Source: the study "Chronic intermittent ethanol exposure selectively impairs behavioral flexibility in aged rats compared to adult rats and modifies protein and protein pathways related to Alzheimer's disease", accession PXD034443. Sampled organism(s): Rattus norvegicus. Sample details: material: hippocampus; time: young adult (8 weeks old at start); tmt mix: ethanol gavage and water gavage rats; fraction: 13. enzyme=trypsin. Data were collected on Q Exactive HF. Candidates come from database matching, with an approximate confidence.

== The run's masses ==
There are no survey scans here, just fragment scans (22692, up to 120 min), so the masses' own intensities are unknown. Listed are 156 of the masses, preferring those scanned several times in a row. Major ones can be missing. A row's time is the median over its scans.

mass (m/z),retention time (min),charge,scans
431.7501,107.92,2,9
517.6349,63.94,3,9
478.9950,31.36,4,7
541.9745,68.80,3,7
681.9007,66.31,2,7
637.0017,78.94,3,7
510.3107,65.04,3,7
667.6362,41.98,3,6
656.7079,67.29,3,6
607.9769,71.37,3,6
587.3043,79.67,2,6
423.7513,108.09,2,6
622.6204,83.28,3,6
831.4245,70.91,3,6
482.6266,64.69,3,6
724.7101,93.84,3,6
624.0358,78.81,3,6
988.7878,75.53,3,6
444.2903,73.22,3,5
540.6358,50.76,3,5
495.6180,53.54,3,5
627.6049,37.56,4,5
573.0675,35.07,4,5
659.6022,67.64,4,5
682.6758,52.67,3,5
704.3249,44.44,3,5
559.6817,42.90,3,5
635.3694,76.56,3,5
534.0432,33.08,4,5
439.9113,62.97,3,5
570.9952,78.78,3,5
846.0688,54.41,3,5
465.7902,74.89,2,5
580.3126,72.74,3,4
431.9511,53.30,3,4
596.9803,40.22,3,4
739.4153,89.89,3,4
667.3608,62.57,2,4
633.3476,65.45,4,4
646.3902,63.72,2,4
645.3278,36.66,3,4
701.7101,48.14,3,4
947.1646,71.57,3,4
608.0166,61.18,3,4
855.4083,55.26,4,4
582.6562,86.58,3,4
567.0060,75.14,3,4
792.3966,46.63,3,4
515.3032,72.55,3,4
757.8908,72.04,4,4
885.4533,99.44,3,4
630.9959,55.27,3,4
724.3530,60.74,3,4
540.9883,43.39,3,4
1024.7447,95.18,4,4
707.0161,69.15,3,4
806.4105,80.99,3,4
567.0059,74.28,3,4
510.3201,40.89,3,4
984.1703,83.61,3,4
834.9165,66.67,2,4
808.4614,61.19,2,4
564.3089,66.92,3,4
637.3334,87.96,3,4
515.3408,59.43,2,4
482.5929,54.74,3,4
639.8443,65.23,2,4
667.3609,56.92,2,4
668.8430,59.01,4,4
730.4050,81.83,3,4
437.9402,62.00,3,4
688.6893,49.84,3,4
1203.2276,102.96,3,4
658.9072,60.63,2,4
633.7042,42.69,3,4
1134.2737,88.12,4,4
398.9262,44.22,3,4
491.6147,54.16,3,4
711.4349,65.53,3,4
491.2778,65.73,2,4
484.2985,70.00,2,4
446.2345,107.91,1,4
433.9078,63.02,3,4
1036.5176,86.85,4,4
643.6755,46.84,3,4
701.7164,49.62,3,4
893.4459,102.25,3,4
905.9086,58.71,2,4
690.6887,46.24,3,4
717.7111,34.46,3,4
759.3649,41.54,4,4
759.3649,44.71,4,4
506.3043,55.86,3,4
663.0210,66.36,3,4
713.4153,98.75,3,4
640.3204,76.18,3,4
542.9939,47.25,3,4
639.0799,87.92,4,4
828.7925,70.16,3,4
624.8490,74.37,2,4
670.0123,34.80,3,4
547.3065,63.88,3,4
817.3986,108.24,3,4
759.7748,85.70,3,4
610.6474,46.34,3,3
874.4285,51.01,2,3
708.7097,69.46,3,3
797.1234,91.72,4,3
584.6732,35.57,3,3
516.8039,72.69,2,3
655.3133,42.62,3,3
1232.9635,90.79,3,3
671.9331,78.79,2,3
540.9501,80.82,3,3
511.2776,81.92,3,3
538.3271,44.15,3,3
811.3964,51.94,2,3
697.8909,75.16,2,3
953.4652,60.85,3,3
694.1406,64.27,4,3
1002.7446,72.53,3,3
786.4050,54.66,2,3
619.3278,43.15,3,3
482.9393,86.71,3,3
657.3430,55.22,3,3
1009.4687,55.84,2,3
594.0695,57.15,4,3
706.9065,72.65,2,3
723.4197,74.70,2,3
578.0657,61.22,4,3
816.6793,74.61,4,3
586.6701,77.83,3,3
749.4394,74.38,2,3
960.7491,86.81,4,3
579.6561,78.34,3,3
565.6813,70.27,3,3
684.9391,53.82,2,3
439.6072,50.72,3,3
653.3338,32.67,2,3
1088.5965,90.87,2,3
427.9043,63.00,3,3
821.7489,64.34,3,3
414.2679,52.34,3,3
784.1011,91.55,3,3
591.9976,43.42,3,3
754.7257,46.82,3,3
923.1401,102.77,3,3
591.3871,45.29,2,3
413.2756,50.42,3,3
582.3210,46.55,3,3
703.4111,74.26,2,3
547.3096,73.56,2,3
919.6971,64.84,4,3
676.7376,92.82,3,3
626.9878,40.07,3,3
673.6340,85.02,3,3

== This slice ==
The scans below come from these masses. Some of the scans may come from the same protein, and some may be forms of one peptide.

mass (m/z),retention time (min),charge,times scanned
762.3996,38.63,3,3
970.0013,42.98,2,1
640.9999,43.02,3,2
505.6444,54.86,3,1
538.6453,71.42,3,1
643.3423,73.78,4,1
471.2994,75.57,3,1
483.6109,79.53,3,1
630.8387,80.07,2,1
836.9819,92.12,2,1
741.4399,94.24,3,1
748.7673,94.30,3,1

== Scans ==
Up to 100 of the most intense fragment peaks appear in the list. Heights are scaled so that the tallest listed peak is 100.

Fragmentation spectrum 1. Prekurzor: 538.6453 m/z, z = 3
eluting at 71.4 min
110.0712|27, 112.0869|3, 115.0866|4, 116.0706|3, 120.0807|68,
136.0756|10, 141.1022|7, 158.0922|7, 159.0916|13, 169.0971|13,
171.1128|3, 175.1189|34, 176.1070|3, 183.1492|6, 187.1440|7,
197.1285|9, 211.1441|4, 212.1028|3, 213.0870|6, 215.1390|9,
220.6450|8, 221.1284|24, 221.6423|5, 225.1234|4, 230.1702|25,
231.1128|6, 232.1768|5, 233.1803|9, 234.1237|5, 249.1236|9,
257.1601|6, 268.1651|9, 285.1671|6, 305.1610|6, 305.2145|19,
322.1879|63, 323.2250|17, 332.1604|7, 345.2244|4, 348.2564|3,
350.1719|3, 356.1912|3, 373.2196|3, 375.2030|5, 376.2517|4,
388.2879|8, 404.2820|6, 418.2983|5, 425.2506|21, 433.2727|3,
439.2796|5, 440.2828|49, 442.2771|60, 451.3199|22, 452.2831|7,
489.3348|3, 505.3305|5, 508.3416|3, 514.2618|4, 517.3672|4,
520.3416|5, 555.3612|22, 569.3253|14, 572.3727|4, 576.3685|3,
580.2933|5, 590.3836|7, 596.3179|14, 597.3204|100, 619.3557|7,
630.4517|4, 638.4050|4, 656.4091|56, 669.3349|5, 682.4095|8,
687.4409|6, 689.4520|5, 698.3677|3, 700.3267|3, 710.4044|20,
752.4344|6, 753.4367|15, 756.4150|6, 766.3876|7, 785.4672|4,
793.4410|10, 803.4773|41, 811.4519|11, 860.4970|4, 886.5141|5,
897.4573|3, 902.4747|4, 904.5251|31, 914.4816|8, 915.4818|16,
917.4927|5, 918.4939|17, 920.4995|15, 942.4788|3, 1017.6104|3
Best hit: (+304.21)-YEITFTLPAVR
Reliability: 0.99
Source protein: Adipose-secreted signaling protein (Adissp, Q4KM45)
Annotation: {"b2": 597.3204, "F immonium": 120.0807, "y4": 442.2771, "y6": 656.4091, "a1": 440.2828, "y7": 803.4773, "y1": 175.1189, "y8": 904.5251, "internal TF-CO": 221.1284, "y5": 555.3612, "y4-NH3": 425.2506, "b3": 710.4044, "whole tag": 305.2145, "a2": 569.3253, "internal PA": 169.0971, "b4": 811.4519, "b4-H2O": 793.4410, "Y immonium": 136.0756, "internal IT-H2O": 197.1285, "internal IT": 215.1390, "internal PAV": 268.1651, "internal TF": 249.1236, "a3": 682.4095, "internal TFT-H2O": 332.1604, "internal PA-CO": 141.1022, "y1-NH3": 158.0922, "internal IT-CO": 187.1440, "internal TF-H2O": 231.1128, "internal LP-CO": 183.1492, "y2-NH3": 257.1601, "y4++": 221.6423, "y8-H2O": 886.5141, "y3": 345.2244, "y7-H2O": 785.4672, "internal LP": 211.1441, "y9": 1017.6104, "internal AV": 171.1128, "internal TFT": 350.1719, "R-NH3 immonium": 112.0869}

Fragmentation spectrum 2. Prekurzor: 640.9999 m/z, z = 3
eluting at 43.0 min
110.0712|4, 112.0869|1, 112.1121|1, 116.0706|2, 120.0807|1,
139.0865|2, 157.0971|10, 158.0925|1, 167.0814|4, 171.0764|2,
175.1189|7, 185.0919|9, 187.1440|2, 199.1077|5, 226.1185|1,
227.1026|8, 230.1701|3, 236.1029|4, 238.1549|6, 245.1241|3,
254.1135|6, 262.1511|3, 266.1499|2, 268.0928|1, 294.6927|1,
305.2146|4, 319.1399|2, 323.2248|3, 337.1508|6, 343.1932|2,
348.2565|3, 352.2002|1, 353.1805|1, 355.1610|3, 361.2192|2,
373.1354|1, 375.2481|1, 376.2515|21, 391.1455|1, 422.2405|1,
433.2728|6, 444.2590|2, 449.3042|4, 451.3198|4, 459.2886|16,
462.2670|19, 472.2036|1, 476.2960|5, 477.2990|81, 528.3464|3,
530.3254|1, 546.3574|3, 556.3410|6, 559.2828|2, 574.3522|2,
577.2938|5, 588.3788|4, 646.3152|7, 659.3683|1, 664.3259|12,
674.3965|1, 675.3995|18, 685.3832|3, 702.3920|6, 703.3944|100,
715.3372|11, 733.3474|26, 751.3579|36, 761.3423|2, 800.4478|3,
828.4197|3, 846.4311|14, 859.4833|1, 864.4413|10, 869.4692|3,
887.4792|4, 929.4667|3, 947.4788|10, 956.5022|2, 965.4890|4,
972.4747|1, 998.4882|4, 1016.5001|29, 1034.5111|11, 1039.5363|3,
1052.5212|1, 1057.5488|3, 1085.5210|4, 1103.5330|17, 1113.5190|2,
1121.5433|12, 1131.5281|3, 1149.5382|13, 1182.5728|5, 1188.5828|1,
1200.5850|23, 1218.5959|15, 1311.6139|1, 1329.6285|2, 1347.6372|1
Best hit: (+304.21)-ATPEPSST(-18.01)LSSDTVSR
Reliability: 0.50
Also possible: (+304.21)-ATPEPSS(-18.01)TLSSDTVSR, probability 0.20; (+304.21)-ATPEPSSTLS(-18.01)SDTVSR, probability 0.15; none of these, probability 0.15
Localization is not certain.
Source protein: Coronin-1A (Coro1a, Q91ZN1)
Annotation for the first candidate: {"b4": 703.3944, "b2": 477.2990, "y7": 751.3579, "y10-H2O": 1016.5001, "y7-H2O": 733.3474, "y12-H2O": 1200.5850, "b1": 376.2515, "y4": 462.2670, "a4": 675.3995, "y11-H2O": 1103.5330, "b2-H2O": 459.2886, "y12": 1218.5959, "y8-H2O": 846.4311, "y11": 1121.5433, "y6": 664.3259, "y10": 1034.5111, "y9": 947.4788, "internal PS-CO": 157.0971, "y8": 864.4413, "internal PS": 185.0919, "internal PE": 227.1026, "y1": 175.1189, "y6-H2O": 646.3152, "b3-H2O": 556.3410, "internal TP": 199.1077, "y5": 577.2938, "internal PS-H2O": 167.0814, "whole tag": 305.2146, "a2": 449.3042, "b6": 887.4792, "b4-H2O": 685.3832, "a3": 546.3574, "b8-H2O": 1039.5363, "b6-H2O": 869.4692, "b8": 1057.5488, "a1": 348.2565, "y9-H2O": 929.4667, "internal PSST(-18.01)": 355.1610, "y2": 262.1511, "b5": 800.4478, "y2-NH3": 245.1241, "y5-H2O": 559.2828, "y13-H2O": 1329.6285, "b3": 574.3522, "b7-H2O": 956.5022, "y4-H2O": 444.2590, "internal ST(-18.01)": 171.0764, "y3": 361.2192, "y1-NH3": 158.0925, "R-NH3 immonium": 112.0869, "internal SSDT": 391.1455, "y13": 1347.6372, "a6": 859.4833}

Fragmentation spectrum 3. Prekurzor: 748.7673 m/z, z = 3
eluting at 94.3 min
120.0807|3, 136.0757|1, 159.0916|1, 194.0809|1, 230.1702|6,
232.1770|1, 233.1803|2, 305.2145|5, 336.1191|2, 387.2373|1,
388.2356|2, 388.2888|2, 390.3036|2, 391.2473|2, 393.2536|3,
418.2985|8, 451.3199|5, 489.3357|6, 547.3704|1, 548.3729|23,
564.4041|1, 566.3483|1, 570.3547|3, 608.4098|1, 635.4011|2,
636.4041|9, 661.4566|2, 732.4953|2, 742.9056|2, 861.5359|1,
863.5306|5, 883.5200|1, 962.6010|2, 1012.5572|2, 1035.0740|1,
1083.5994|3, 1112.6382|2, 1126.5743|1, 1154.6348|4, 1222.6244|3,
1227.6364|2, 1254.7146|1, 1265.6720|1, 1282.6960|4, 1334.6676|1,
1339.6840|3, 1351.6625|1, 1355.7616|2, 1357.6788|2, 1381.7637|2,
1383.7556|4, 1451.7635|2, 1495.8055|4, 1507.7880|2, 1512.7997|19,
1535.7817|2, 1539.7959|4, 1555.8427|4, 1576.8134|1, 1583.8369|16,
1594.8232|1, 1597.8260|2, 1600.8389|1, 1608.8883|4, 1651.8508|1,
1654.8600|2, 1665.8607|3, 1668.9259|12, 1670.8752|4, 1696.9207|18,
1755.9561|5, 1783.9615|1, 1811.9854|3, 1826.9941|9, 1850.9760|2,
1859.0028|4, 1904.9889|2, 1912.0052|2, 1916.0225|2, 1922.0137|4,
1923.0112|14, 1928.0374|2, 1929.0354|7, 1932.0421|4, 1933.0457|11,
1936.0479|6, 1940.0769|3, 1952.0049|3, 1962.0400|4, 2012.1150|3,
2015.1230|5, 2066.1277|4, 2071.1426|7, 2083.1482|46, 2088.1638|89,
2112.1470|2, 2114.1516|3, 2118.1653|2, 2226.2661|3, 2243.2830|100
Best hit: (+304.21)-LAFLNVQAAEEALPK(+304.21) with a sodium ion in place of a proton (+21.982 Da); the site is not settled
Reliability: 0.90
Source protein: Glycerol-3-phosphate dehydrogenase, mitochondrial (Gpd2, P35571)
Annotation: {"y2": 548.3729, "b11": 1512.7997, "b13": 1696.9207, "b12": 1583.8369, "a13": 1668.9259, "y14": 1826.9941, "b3": 636.4041, "b1": 418.2985, "b2": 489.3357, "y1": 451.3199, "y13": 1755.9561, "whole tag": 305.2145, "b5": 863.5306, "y11": 1495.8055, "b10": 1383.7556, "a12": 1555.8427, "y8": 1154.6348, "y12": 1608.8883, "y9": 1282.6960, "F immonium": 120.0807, "y7": 1083.5994, "a1": 390.3036, "b6": 962.6010, "y10": 1381.7637, "y3": 661.4566, "y6": 1012.5572, "y4": 732.4953, "a10": 1355.7616, "a3": 608.4098, "y5": 861.5359, "y9-NH3": 1265.6720}

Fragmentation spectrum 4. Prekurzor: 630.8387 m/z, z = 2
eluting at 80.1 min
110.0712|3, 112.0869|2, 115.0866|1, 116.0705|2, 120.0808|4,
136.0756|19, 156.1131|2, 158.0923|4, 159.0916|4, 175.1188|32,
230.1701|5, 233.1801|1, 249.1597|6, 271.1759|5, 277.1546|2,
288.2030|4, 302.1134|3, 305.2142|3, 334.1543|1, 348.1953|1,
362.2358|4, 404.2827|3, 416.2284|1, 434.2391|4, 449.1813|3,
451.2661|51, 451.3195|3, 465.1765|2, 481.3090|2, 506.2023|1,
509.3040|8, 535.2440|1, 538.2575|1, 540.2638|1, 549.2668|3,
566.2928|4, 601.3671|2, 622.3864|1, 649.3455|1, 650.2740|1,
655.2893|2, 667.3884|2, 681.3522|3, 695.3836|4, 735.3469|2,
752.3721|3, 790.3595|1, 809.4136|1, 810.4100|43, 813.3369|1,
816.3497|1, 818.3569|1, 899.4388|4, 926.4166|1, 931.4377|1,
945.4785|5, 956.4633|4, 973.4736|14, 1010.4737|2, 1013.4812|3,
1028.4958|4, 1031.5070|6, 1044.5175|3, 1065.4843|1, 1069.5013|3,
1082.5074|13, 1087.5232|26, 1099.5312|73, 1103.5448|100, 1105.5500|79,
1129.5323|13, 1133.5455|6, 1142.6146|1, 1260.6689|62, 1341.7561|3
Best hit: (+304.21)-GFWDYIR
Reliability: 0.99
Source protein: RUN domain-containing protein 3A (Rundc3a, A6HJI8)
Annotation: {"prec": 1260.6689, "y3": 451.2661, "b4": 810.4100, "y1": 175.1188, "Y immonium": 136.0756, "b5": 973.4736, "b2": 509.3040, "a5": 945.4785, "y2-NH3": 271.1759, "y1-NH3": 158.0923, "b3": 695.3836, "W immonium": 159.0916, "y2": 288.2030, "b1": 362.2358, "y3-NH3": 434.2391, "y4": 566.2928, "y6": 899.4388, "F immonium": 120.0808, "y5": 752.3721, "internal FWD": 449.1813, "y4-NH3": 549.2668, "whole tag": 305.2142, "internal WDY": 465.1765, "a3": 667.3884, "a2": 481.3090, "R-NH3 immonium": 112.0869, "y5-NH3": 735.3469}

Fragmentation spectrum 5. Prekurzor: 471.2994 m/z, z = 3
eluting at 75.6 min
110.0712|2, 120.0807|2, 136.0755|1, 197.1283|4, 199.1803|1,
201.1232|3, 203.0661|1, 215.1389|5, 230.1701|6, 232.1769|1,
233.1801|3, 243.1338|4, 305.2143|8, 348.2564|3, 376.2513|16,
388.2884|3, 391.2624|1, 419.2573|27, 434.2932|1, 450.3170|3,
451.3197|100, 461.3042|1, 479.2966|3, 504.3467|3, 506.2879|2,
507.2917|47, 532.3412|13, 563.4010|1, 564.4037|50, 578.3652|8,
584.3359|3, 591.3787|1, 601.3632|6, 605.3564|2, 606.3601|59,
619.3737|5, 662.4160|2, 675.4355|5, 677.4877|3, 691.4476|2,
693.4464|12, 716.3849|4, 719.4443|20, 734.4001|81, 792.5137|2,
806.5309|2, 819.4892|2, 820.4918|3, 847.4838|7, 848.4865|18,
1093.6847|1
Best hit: (+304.21)-AMVLELK(+304.21)
Reliability: 0.99
Source protein: Negative regulator of ubiquitin-like proteins 1 (Nub1, A0ABK0LZ87)
Annotation: {"y1": 451.3197, "b3": 606.3601, "y2": 564.4037, "b2": 507.2917, "b4": 719.4443, "b5": 848.4865, "b1": 376.2513, "y3": 693.4464, "whole tag": 305.2143, "a3": 578.3652, "y3-H2O": 675.4355, "internal LE-CO": 215.1389, "internal LE": 243.1338, "a2": 479.2966, "a1": 348.2564, "a5": 820.4918, "y4": 806.5309, "a4": 691.4476, "y1-NH3": 434.2932}

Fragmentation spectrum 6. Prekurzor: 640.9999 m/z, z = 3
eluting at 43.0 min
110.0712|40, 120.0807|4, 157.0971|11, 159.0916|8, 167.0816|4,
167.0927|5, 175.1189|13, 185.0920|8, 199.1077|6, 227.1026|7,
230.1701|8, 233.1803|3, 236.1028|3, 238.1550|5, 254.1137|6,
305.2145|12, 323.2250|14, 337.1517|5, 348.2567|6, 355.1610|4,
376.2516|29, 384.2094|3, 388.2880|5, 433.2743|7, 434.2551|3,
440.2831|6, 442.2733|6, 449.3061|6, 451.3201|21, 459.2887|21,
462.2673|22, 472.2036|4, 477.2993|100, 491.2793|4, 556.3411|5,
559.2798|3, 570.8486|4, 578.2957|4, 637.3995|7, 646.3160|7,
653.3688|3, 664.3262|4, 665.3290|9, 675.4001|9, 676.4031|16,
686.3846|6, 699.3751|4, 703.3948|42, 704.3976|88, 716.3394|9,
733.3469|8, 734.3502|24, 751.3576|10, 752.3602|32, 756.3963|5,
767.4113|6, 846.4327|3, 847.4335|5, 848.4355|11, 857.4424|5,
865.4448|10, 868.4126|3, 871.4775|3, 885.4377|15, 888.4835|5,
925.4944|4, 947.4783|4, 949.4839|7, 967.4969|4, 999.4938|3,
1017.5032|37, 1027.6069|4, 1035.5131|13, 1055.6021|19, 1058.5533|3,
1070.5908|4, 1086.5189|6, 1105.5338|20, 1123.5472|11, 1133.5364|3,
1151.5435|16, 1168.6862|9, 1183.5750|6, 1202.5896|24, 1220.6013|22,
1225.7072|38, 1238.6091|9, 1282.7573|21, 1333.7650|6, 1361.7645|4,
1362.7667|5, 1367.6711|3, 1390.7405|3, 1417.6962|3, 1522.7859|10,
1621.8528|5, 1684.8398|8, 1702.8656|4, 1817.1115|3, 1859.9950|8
Best hit: unidentified

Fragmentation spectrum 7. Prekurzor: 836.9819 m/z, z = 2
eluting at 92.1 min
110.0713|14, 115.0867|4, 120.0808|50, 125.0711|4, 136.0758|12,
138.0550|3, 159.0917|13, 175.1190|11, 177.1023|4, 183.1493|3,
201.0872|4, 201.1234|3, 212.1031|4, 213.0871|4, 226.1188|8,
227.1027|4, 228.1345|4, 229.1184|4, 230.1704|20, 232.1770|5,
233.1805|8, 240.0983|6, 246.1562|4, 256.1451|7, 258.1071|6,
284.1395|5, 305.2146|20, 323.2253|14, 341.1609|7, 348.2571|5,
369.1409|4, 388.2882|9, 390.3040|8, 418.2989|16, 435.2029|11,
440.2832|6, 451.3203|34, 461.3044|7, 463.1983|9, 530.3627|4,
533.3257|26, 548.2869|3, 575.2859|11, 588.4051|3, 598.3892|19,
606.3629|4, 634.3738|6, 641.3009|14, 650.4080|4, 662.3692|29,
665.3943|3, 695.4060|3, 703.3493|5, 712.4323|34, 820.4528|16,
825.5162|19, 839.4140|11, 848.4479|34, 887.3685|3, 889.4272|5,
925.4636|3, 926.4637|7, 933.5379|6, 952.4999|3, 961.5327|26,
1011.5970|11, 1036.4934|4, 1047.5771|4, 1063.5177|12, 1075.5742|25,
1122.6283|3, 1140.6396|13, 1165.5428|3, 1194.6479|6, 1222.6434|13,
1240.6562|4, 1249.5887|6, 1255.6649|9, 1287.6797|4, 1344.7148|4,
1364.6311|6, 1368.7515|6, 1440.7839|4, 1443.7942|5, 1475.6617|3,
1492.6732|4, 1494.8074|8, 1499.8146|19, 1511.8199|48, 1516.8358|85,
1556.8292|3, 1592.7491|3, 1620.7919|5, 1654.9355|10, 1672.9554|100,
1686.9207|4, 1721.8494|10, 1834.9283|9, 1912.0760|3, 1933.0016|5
Best hit: (+304.21)-LDEWLNFK(+304.21)
Reliability: 0.99
Source protein: 3'-5' RNA helicase YTHDC2 (Ythdc2, A0A8I5ZKH1)
Annotation: {"prec": 1672.9554, "F immonium": 120.0808, "y1": 451.3203, "b4": 848.4479, "y3": 712.4323, "b3": 662.3692, "b5": 961.5327, "b2": 533.3257, "b6": 1075.5742, "whole tag": 305.2146, "y4": 825.5162, "y2": 598.3892, "a4": 820.4528, "b1": 418.2989, "W immonium": 159.0917, "y6": 1140.6396, "b7": 1222.6434, "y5": 1011.5970, "y7": 1255.6649, "a1": 390.3040, "a3": 634.3738, "a5": 933.5379, "a7": 1194.6479, "a6": 1047.5771, "y3-NH3": 695.4060, "y6-H2O": 1122.6283}

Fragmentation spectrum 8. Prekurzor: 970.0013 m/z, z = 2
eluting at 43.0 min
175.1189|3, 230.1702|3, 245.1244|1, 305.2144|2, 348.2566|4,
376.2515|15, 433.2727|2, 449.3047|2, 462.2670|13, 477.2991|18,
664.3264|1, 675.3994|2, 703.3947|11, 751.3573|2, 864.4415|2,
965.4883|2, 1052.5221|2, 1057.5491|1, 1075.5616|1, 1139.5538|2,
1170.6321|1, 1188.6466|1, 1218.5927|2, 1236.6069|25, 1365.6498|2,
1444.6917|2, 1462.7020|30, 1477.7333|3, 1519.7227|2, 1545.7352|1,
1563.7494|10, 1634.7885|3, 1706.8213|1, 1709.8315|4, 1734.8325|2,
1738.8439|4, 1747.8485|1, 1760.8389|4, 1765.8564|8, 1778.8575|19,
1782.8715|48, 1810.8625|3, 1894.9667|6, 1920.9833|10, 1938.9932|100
Best hit: (+304.21)-ATPEPSSTLSSDTVSR
Reliability: 0.99
Source protein: Coronin-1A (Coro1a, Q91ZN1)
Annotation: {"prec": 1938.9932, "y14": 1462.7020, "y12": 1236.6069, "b2": 477.2991, "b1": 376.2515, "y4": 462.2670, "b4": 703.3947, "y15": 1563.7494, "a1": 348.2566, "y1": 175.1189, "b12": 1477.7333, "a2": 449.3047, "y7": 751.3573, "y14-H2O": 1444.6917, "whole tag": 305.2144, "a4": 675.3994, "y12-H2O": 1218.5927, "y13": 1365.6498, "y10": 1052.5221, "y8": 864.4415, "y11": 1139.5538, "y9": 965.4883, "b8-H2O": 1057.5491, "b9-H2O": 1170.6321, "b9": 1188.6466, "y6": 664.3264, "y15-H2O": 1545.7352, "b8": 1075.5616, "y2-NH3": 245.1244}

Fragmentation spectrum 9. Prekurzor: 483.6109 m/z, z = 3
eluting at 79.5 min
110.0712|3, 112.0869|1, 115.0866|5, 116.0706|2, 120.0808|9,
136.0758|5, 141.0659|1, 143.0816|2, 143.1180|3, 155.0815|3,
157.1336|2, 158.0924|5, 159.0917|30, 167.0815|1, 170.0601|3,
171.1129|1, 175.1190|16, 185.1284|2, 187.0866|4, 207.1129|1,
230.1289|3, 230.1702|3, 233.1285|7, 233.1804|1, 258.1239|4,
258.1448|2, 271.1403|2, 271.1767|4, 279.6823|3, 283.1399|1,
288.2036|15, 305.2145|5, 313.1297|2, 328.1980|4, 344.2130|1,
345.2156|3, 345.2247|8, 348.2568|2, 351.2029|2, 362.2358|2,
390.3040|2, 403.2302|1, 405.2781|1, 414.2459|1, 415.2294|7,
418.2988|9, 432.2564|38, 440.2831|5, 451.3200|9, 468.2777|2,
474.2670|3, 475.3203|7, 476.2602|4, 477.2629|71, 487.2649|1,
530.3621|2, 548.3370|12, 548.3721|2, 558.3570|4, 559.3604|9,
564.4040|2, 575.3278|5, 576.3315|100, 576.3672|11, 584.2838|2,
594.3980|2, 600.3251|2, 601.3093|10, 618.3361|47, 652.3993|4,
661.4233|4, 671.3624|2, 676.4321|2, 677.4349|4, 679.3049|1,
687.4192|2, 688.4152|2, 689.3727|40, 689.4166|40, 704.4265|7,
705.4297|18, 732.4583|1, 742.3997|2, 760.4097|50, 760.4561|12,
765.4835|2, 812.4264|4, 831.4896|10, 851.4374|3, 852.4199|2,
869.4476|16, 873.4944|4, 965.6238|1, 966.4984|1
Best hit: (+304.21)-GDVLAAWSGIR
Reliability: 0.99
Source protein: Glycerol-3-phosphate dehydrogenase, mitochondrial (Gpd2, P35571)
Annotation: {"b3": 576.3315, "b2": 477.2629, "y7": 760.4097, "y5": 618.3361, "y6": 689.3727, "b4": 689.4166, "y4": 432.2564, "W immonium": 159.0917, "y1": 175.1190, "y2": 288.2036, "b5": 760.4561, "a3": 548.3370, "b6": 831.4896, "y5-NH3": 601.3093, "y3": 345.2247, "y4-NH3": 415.2294, "whole tag": 305.2145, "internal AA-CO": 115.0866, "y1-NH3": 158.0924, "a4": 661.4233, "y3-NH3": 328.1980, "y8": 873.4944, "internal AW": 258.1239, "y2-NH3": 271.1767, "internal AW-CO": 230.1289, "internal GI-CO": 143.1180, "internal LA": 185.1284, "y5-H2O": 600.3251, "internal AA": 143.0816, "internal LA-CO": 157.1336, "b1": 362.2358, "y7-H2O": 742.3997, "y6-H2O": 671.3624, "internal SGI": 258.1448, "y4-H2O": 414.2459, "R-NH3 immonium": 112.0869, "a5": 732.4583, "internal GI": 171.1129}

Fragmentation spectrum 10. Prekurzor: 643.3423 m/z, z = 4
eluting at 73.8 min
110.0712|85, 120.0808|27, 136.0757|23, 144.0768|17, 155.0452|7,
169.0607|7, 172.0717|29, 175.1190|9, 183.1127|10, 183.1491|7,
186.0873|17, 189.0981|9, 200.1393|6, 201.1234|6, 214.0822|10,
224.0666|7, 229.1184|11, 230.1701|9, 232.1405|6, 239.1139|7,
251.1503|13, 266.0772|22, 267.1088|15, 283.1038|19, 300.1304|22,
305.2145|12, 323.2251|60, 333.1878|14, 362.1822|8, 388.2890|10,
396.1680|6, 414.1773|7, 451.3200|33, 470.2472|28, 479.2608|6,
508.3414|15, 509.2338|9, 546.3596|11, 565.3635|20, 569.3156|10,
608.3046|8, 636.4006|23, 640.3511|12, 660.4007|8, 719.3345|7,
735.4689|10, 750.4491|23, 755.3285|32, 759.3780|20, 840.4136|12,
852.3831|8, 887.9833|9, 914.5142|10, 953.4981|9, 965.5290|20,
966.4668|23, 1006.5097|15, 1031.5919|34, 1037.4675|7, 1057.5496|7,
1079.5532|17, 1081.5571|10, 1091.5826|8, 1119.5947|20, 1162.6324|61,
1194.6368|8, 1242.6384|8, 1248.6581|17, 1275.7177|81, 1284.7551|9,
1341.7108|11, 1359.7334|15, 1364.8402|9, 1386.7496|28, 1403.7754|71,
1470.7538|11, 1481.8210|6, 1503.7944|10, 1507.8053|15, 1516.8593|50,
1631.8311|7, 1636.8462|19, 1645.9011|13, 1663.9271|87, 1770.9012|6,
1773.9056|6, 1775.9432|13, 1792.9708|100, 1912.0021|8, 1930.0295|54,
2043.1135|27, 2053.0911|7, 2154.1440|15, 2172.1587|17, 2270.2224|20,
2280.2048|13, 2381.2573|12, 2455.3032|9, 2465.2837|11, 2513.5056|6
Best hit: (+304.21)-NGQVELHEFLQLMSAVHTGR
Reliability: 0.90
Source protein: Glycerol-3-phosphate dehydrogenase, mitochondrial (Gpd2, P35571)
Annotation: {"H immonium": 110.0712, "y4": 470.2472, "F immonium": 120.0808, "b17++": 1119.5947, "y3": 333.1878, "whole tag": 305.2145, "y8-H2O": 840.4136, "y6": 640.3511, "y12-H2O": 1341.7108, "y13-H2O": 1470.7538, "y10-H2O": 1081.5571, "y5": 569.3156, "y1": 175.1190, "y9-H2O": 953.4981, "y11-H2O": 1194.6368, "y2": 232.1405}

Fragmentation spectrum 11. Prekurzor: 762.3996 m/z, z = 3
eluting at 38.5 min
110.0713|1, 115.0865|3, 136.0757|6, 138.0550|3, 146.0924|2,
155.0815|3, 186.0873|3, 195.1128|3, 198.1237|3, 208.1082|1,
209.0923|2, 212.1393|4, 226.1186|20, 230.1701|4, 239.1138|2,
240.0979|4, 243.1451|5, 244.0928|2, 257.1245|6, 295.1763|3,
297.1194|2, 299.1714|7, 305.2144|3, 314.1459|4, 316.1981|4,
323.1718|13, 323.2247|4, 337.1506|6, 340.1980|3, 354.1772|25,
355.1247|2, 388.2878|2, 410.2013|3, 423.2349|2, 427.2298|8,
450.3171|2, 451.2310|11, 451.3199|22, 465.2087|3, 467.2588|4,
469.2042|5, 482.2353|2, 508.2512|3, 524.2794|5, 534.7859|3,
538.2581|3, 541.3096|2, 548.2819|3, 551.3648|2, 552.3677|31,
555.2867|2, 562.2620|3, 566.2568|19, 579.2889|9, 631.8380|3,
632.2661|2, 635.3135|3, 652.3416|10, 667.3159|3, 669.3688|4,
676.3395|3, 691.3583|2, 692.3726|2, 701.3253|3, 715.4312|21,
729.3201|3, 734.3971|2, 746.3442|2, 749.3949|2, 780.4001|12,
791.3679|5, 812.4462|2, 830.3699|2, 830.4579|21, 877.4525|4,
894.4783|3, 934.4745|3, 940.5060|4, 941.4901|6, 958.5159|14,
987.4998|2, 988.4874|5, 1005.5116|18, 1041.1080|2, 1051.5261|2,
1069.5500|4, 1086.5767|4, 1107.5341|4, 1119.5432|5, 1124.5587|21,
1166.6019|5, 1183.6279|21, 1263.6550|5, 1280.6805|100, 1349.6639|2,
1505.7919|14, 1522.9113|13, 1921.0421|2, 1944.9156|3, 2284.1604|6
Best hit: IGQQPQQPGAPPQQDYTK(+304.21)
Reliability: 0.99
Source protein: Far upstream element-binding protein 2 (Khsrp, Q99PF5)
Annotation: {"y8": 1280.6805, "y2": 552.3677, "internal QQP": 354.1772, "y1": 451.3199, "y4": 830.4579, "y3": 715.4312, "y7": 1183.6279, "internal QP": 226.1186, "internal PPQQD": 566.2568, "b10": 1005.5116, "y5": 958.5159, "y11": 1505.7919, "internal PPQ": 323.1718, "b7": 780.4001, "internal PQQP": 451.2310, "b6": 652.3416, "internal PQQPGA": 579.2889, "b4": 427.2298, "b3": 299.1714, "y5-NH3": 941.4901, "Y immonium": 136.0757, "internal QQ": 257.1245, "y8-NH3": 1263.6550, "internal PQQD": 469.2042, "b5": 524.2794, "y7-NH3": 1166.6019, "b10-NH3": 988.4874, "internal GQQ": 314.1459, "y5-H2O": 940.5060, "b8": 877.4525, "y6-NH3": 1069.5500, "y6": 1086.5767, "b6-NH3": 635.3135, "y8-H2O++": 631.8380, "internal QP-CO": 198.1237, "b4-NH3": 410.2013, "internal PP": 195.1128, "internal PPQQDY": 729.3201, "b9": 934.4745, "whole tag": 305.2144, "internal GQ": 186.0873, "internal PGAPPQ": 548.2819, "internal PG": 155.0815, "y6-H2O++": 534.7859, "internal PQQPG": 508.2512, "b10-H2O": 987.4998, "internal QD": 244.0928, "y4-H2O": 812.4462, "internal QQPQ": 482.2353, "internal PQQDY": 632.2661}

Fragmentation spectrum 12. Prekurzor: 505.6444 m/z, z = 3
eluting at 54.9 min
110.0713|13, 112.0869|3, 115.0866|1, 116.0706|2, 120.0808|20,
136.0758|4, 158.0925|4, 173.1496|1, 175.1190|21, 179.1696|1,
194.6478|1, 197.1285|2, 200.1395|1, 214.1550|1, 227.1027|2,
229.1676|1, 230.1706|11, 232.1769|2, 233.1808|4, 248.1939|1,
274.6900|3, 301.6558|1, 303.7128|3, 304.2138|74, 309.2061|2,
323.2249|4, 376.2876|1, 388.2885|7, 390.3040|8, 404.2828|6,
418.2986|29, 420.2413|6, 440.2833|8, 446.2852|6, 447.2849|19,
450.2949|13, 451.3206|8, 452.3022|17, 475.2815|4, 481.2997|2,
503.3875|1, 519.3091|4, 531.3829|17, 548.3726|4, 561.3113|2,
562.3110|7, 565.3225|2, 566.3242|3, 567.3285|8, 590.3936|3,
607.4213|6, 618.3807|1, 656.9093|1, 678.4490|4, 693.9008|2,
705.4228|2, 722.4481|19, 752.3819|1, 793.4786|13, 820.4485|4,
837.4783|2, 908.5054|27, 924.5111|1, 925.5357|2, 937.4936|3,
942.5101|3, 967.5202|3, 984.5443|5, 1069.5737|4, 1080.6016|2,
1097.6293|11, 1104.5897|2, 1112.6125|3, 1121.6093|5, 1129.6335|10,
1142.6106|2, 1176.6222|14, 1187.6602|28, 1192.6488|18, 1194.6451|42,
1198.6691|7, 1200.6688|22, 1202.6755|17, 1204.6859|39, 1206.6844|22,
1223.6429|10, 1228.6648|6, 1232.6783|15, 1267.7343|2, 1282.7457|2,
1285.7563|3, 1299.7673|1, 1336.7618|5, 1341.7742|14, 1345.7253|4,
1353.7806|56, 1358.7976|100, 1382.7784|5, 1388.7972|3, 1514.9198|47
Best hit: (+304.21)-ILFDDK(+304.21)R
Reliability: 0.99
Source protein: 3'-5' RNA helicase YTHDC2 (Ythdc2, A0A8I5ZKH1)
Annotation: {"y2++": 304.2138, "prec": 1514.9198, "b1": 418.2986, "b5": 908.5054, "y1": 175.1190, "F immonium": 120.0808, "y3": 722.4481, "b2": 531.3829, "b4": 793.4786, "y6": 1097.6293, "a1": 390.3040, "y2": 607.4213, "y5": 984.5443, "b3": 678.4490, "y4-NH3": 820.4485, "y1-NH3": 158.0925, "y5-NH3": 967.5202, "R-NH3 immonium": 112.0869, "y2-NH3": 590.3936, "y3-NH3": 705.4228, "y4": 837.4783, "y6-NH3": 1080.6016, "a2": 503.3875}

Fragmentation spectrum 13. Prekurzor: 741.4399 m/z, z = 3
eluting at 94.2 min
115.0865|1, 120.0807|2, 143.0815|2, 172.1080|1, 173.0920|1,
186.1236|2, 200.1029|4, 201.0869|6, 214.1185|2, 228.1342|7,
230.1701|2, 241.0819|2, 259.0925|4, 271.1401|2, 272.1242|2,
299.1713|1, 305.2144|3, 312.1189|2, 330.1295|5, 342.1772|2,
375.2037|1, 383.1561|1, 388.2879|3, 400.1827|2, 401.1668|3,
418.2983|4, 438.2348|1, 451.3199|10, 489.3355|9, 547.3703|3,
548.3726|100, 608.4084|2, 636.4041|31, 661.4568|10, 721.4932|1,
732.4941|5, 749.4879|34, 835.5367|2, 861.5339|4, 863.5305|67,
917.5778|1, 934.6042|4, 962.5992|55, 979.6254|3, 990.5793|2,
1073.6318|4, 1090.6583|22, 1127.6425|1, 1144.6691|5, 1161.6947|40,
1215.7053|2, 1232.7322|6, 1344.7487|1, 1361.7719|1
Relative to scan 3, the neutral mass is about 21.98 Da lighter. Recurring here: that scan's b3, b5, b6, y1, y2, y3, y4 and y5. Shifted by that mass: that scan's b10 to 1361.7719, y6 to 990.5793.
Best hit: (+304.21)-LAFLNVQAAEEALPK(+304.21)
Reliability: 0.99
Source protein: Glycerol-3-phosphate dehydrogenase, mitochondrial (Gpd2, P35571)
Annotation: {"y2": 548.3726, "b5": 863.5305, "b6": 962.5992, "b8": 1161.6947, "b4": 749.4879, "b3": 636.4041, "b7": 1090.6583, "y1": 451.3199, "y3": 661.4568, "b2": 489.3355, "internal LN": 228.1342, "internal AE": 201.0869, "b9": 1232.7322, "internal AEE": 330.1295, "y4": 732.4941, "b8-NH3": 1144.6691, "a6": 934.6042, "b1": 418.2983, "internal EE": 259.0925, "y5": 861.5339, "internal QA": 200.1029, "b7-NH3": 1073.6318, "whole tag": 305.2144, "internal AAEE": 401.1668, "internal AEE-H2O": 312.1189, "y6": 990.5793, "a5": 835.5367, "internal QAA": 271.1401, "internal AAE": 272.1242, "internal AA": 143.0815, "F immonium": 120.0807, "internal NVQ": 342.1772, "b9-NH3": 1215.7053, "internal NV": 214.1185, "internal EE-H2O": 241.0819, "internal NV-CO": 186.1236, "internal QAAE": 400.1827, "a3": 608.4084, "internal AE-CO": 173.0920, "internal VQA": 299.1713, "a4": 721.4932, "internal QA-CO": 172.1080, "internal FLN": 375.2037, "b10": 1361.7719, "b10-NH3": 1344.7487, "internal AA-CO": 115.0865}

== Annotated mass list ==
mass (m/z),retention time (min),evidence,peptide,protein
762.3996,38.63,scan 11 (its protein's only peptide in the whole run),IGQQPQQPGAPPQQDYTK(+304.21),Khsrp (rests on one peptide)
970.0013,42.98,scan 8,(+304.21)-ATPEPSSTLSSDTVSR,Coro1a
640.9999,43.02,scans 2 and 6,(+304.21)-ATPEPSST(-18.01)LSSDTVSR (site uncertain),Coro1a
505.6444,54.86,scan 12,(+304.21)-ILFDDK(+304.21)R,Ythdc2
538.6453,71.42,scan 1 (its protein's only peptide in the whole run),(+304.21)-YEITFTLPAVR,Adissp (rests on one peptide)
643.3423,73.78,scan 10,(+304.21)-NGQVELHEFLQLMSAVHTGR,Gpd2
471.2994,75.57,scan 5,(+304.21)-AMVLELK(+304.21),Nub1
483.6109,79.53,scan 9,(+304.21)-GDVLAAWSGIR,Gpd2
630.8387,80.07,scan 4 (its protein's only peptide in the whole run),(+304.21)-GFWDYIR,Rundc3a (rests on one peptide)
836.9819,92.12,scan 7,(+304.21)-LDEWLNFK(+304.21),Ythdc2
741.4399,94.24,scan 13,(+304.21)-LAFLNVQAAEEALPK(+304.21),Gpd2
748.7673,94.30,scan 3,"(+304.21)-LAFLNVQAAEEALPK(+304.21) and a sodium ion in place of a proton (+21.982 Da), position not fixed by the fragments",Gpd2

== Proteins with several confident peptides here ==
- Scans 3, 9, 10 and 13: 3 peptides of Glycerol-3-phosphate dehydrogenase, mitochondrial (Gpd2, P35571). These scans cover residues 392-402, 558-572 and 676-695 of its 727 residues.
- Scans 7 and 12: 2 peptides of 3'-5' RNA helicase YTHDC2 (Ythdc2, A0A8I5ZKH1). These scans cover residues 646-652 and 1111-1118 of its 1434 residues.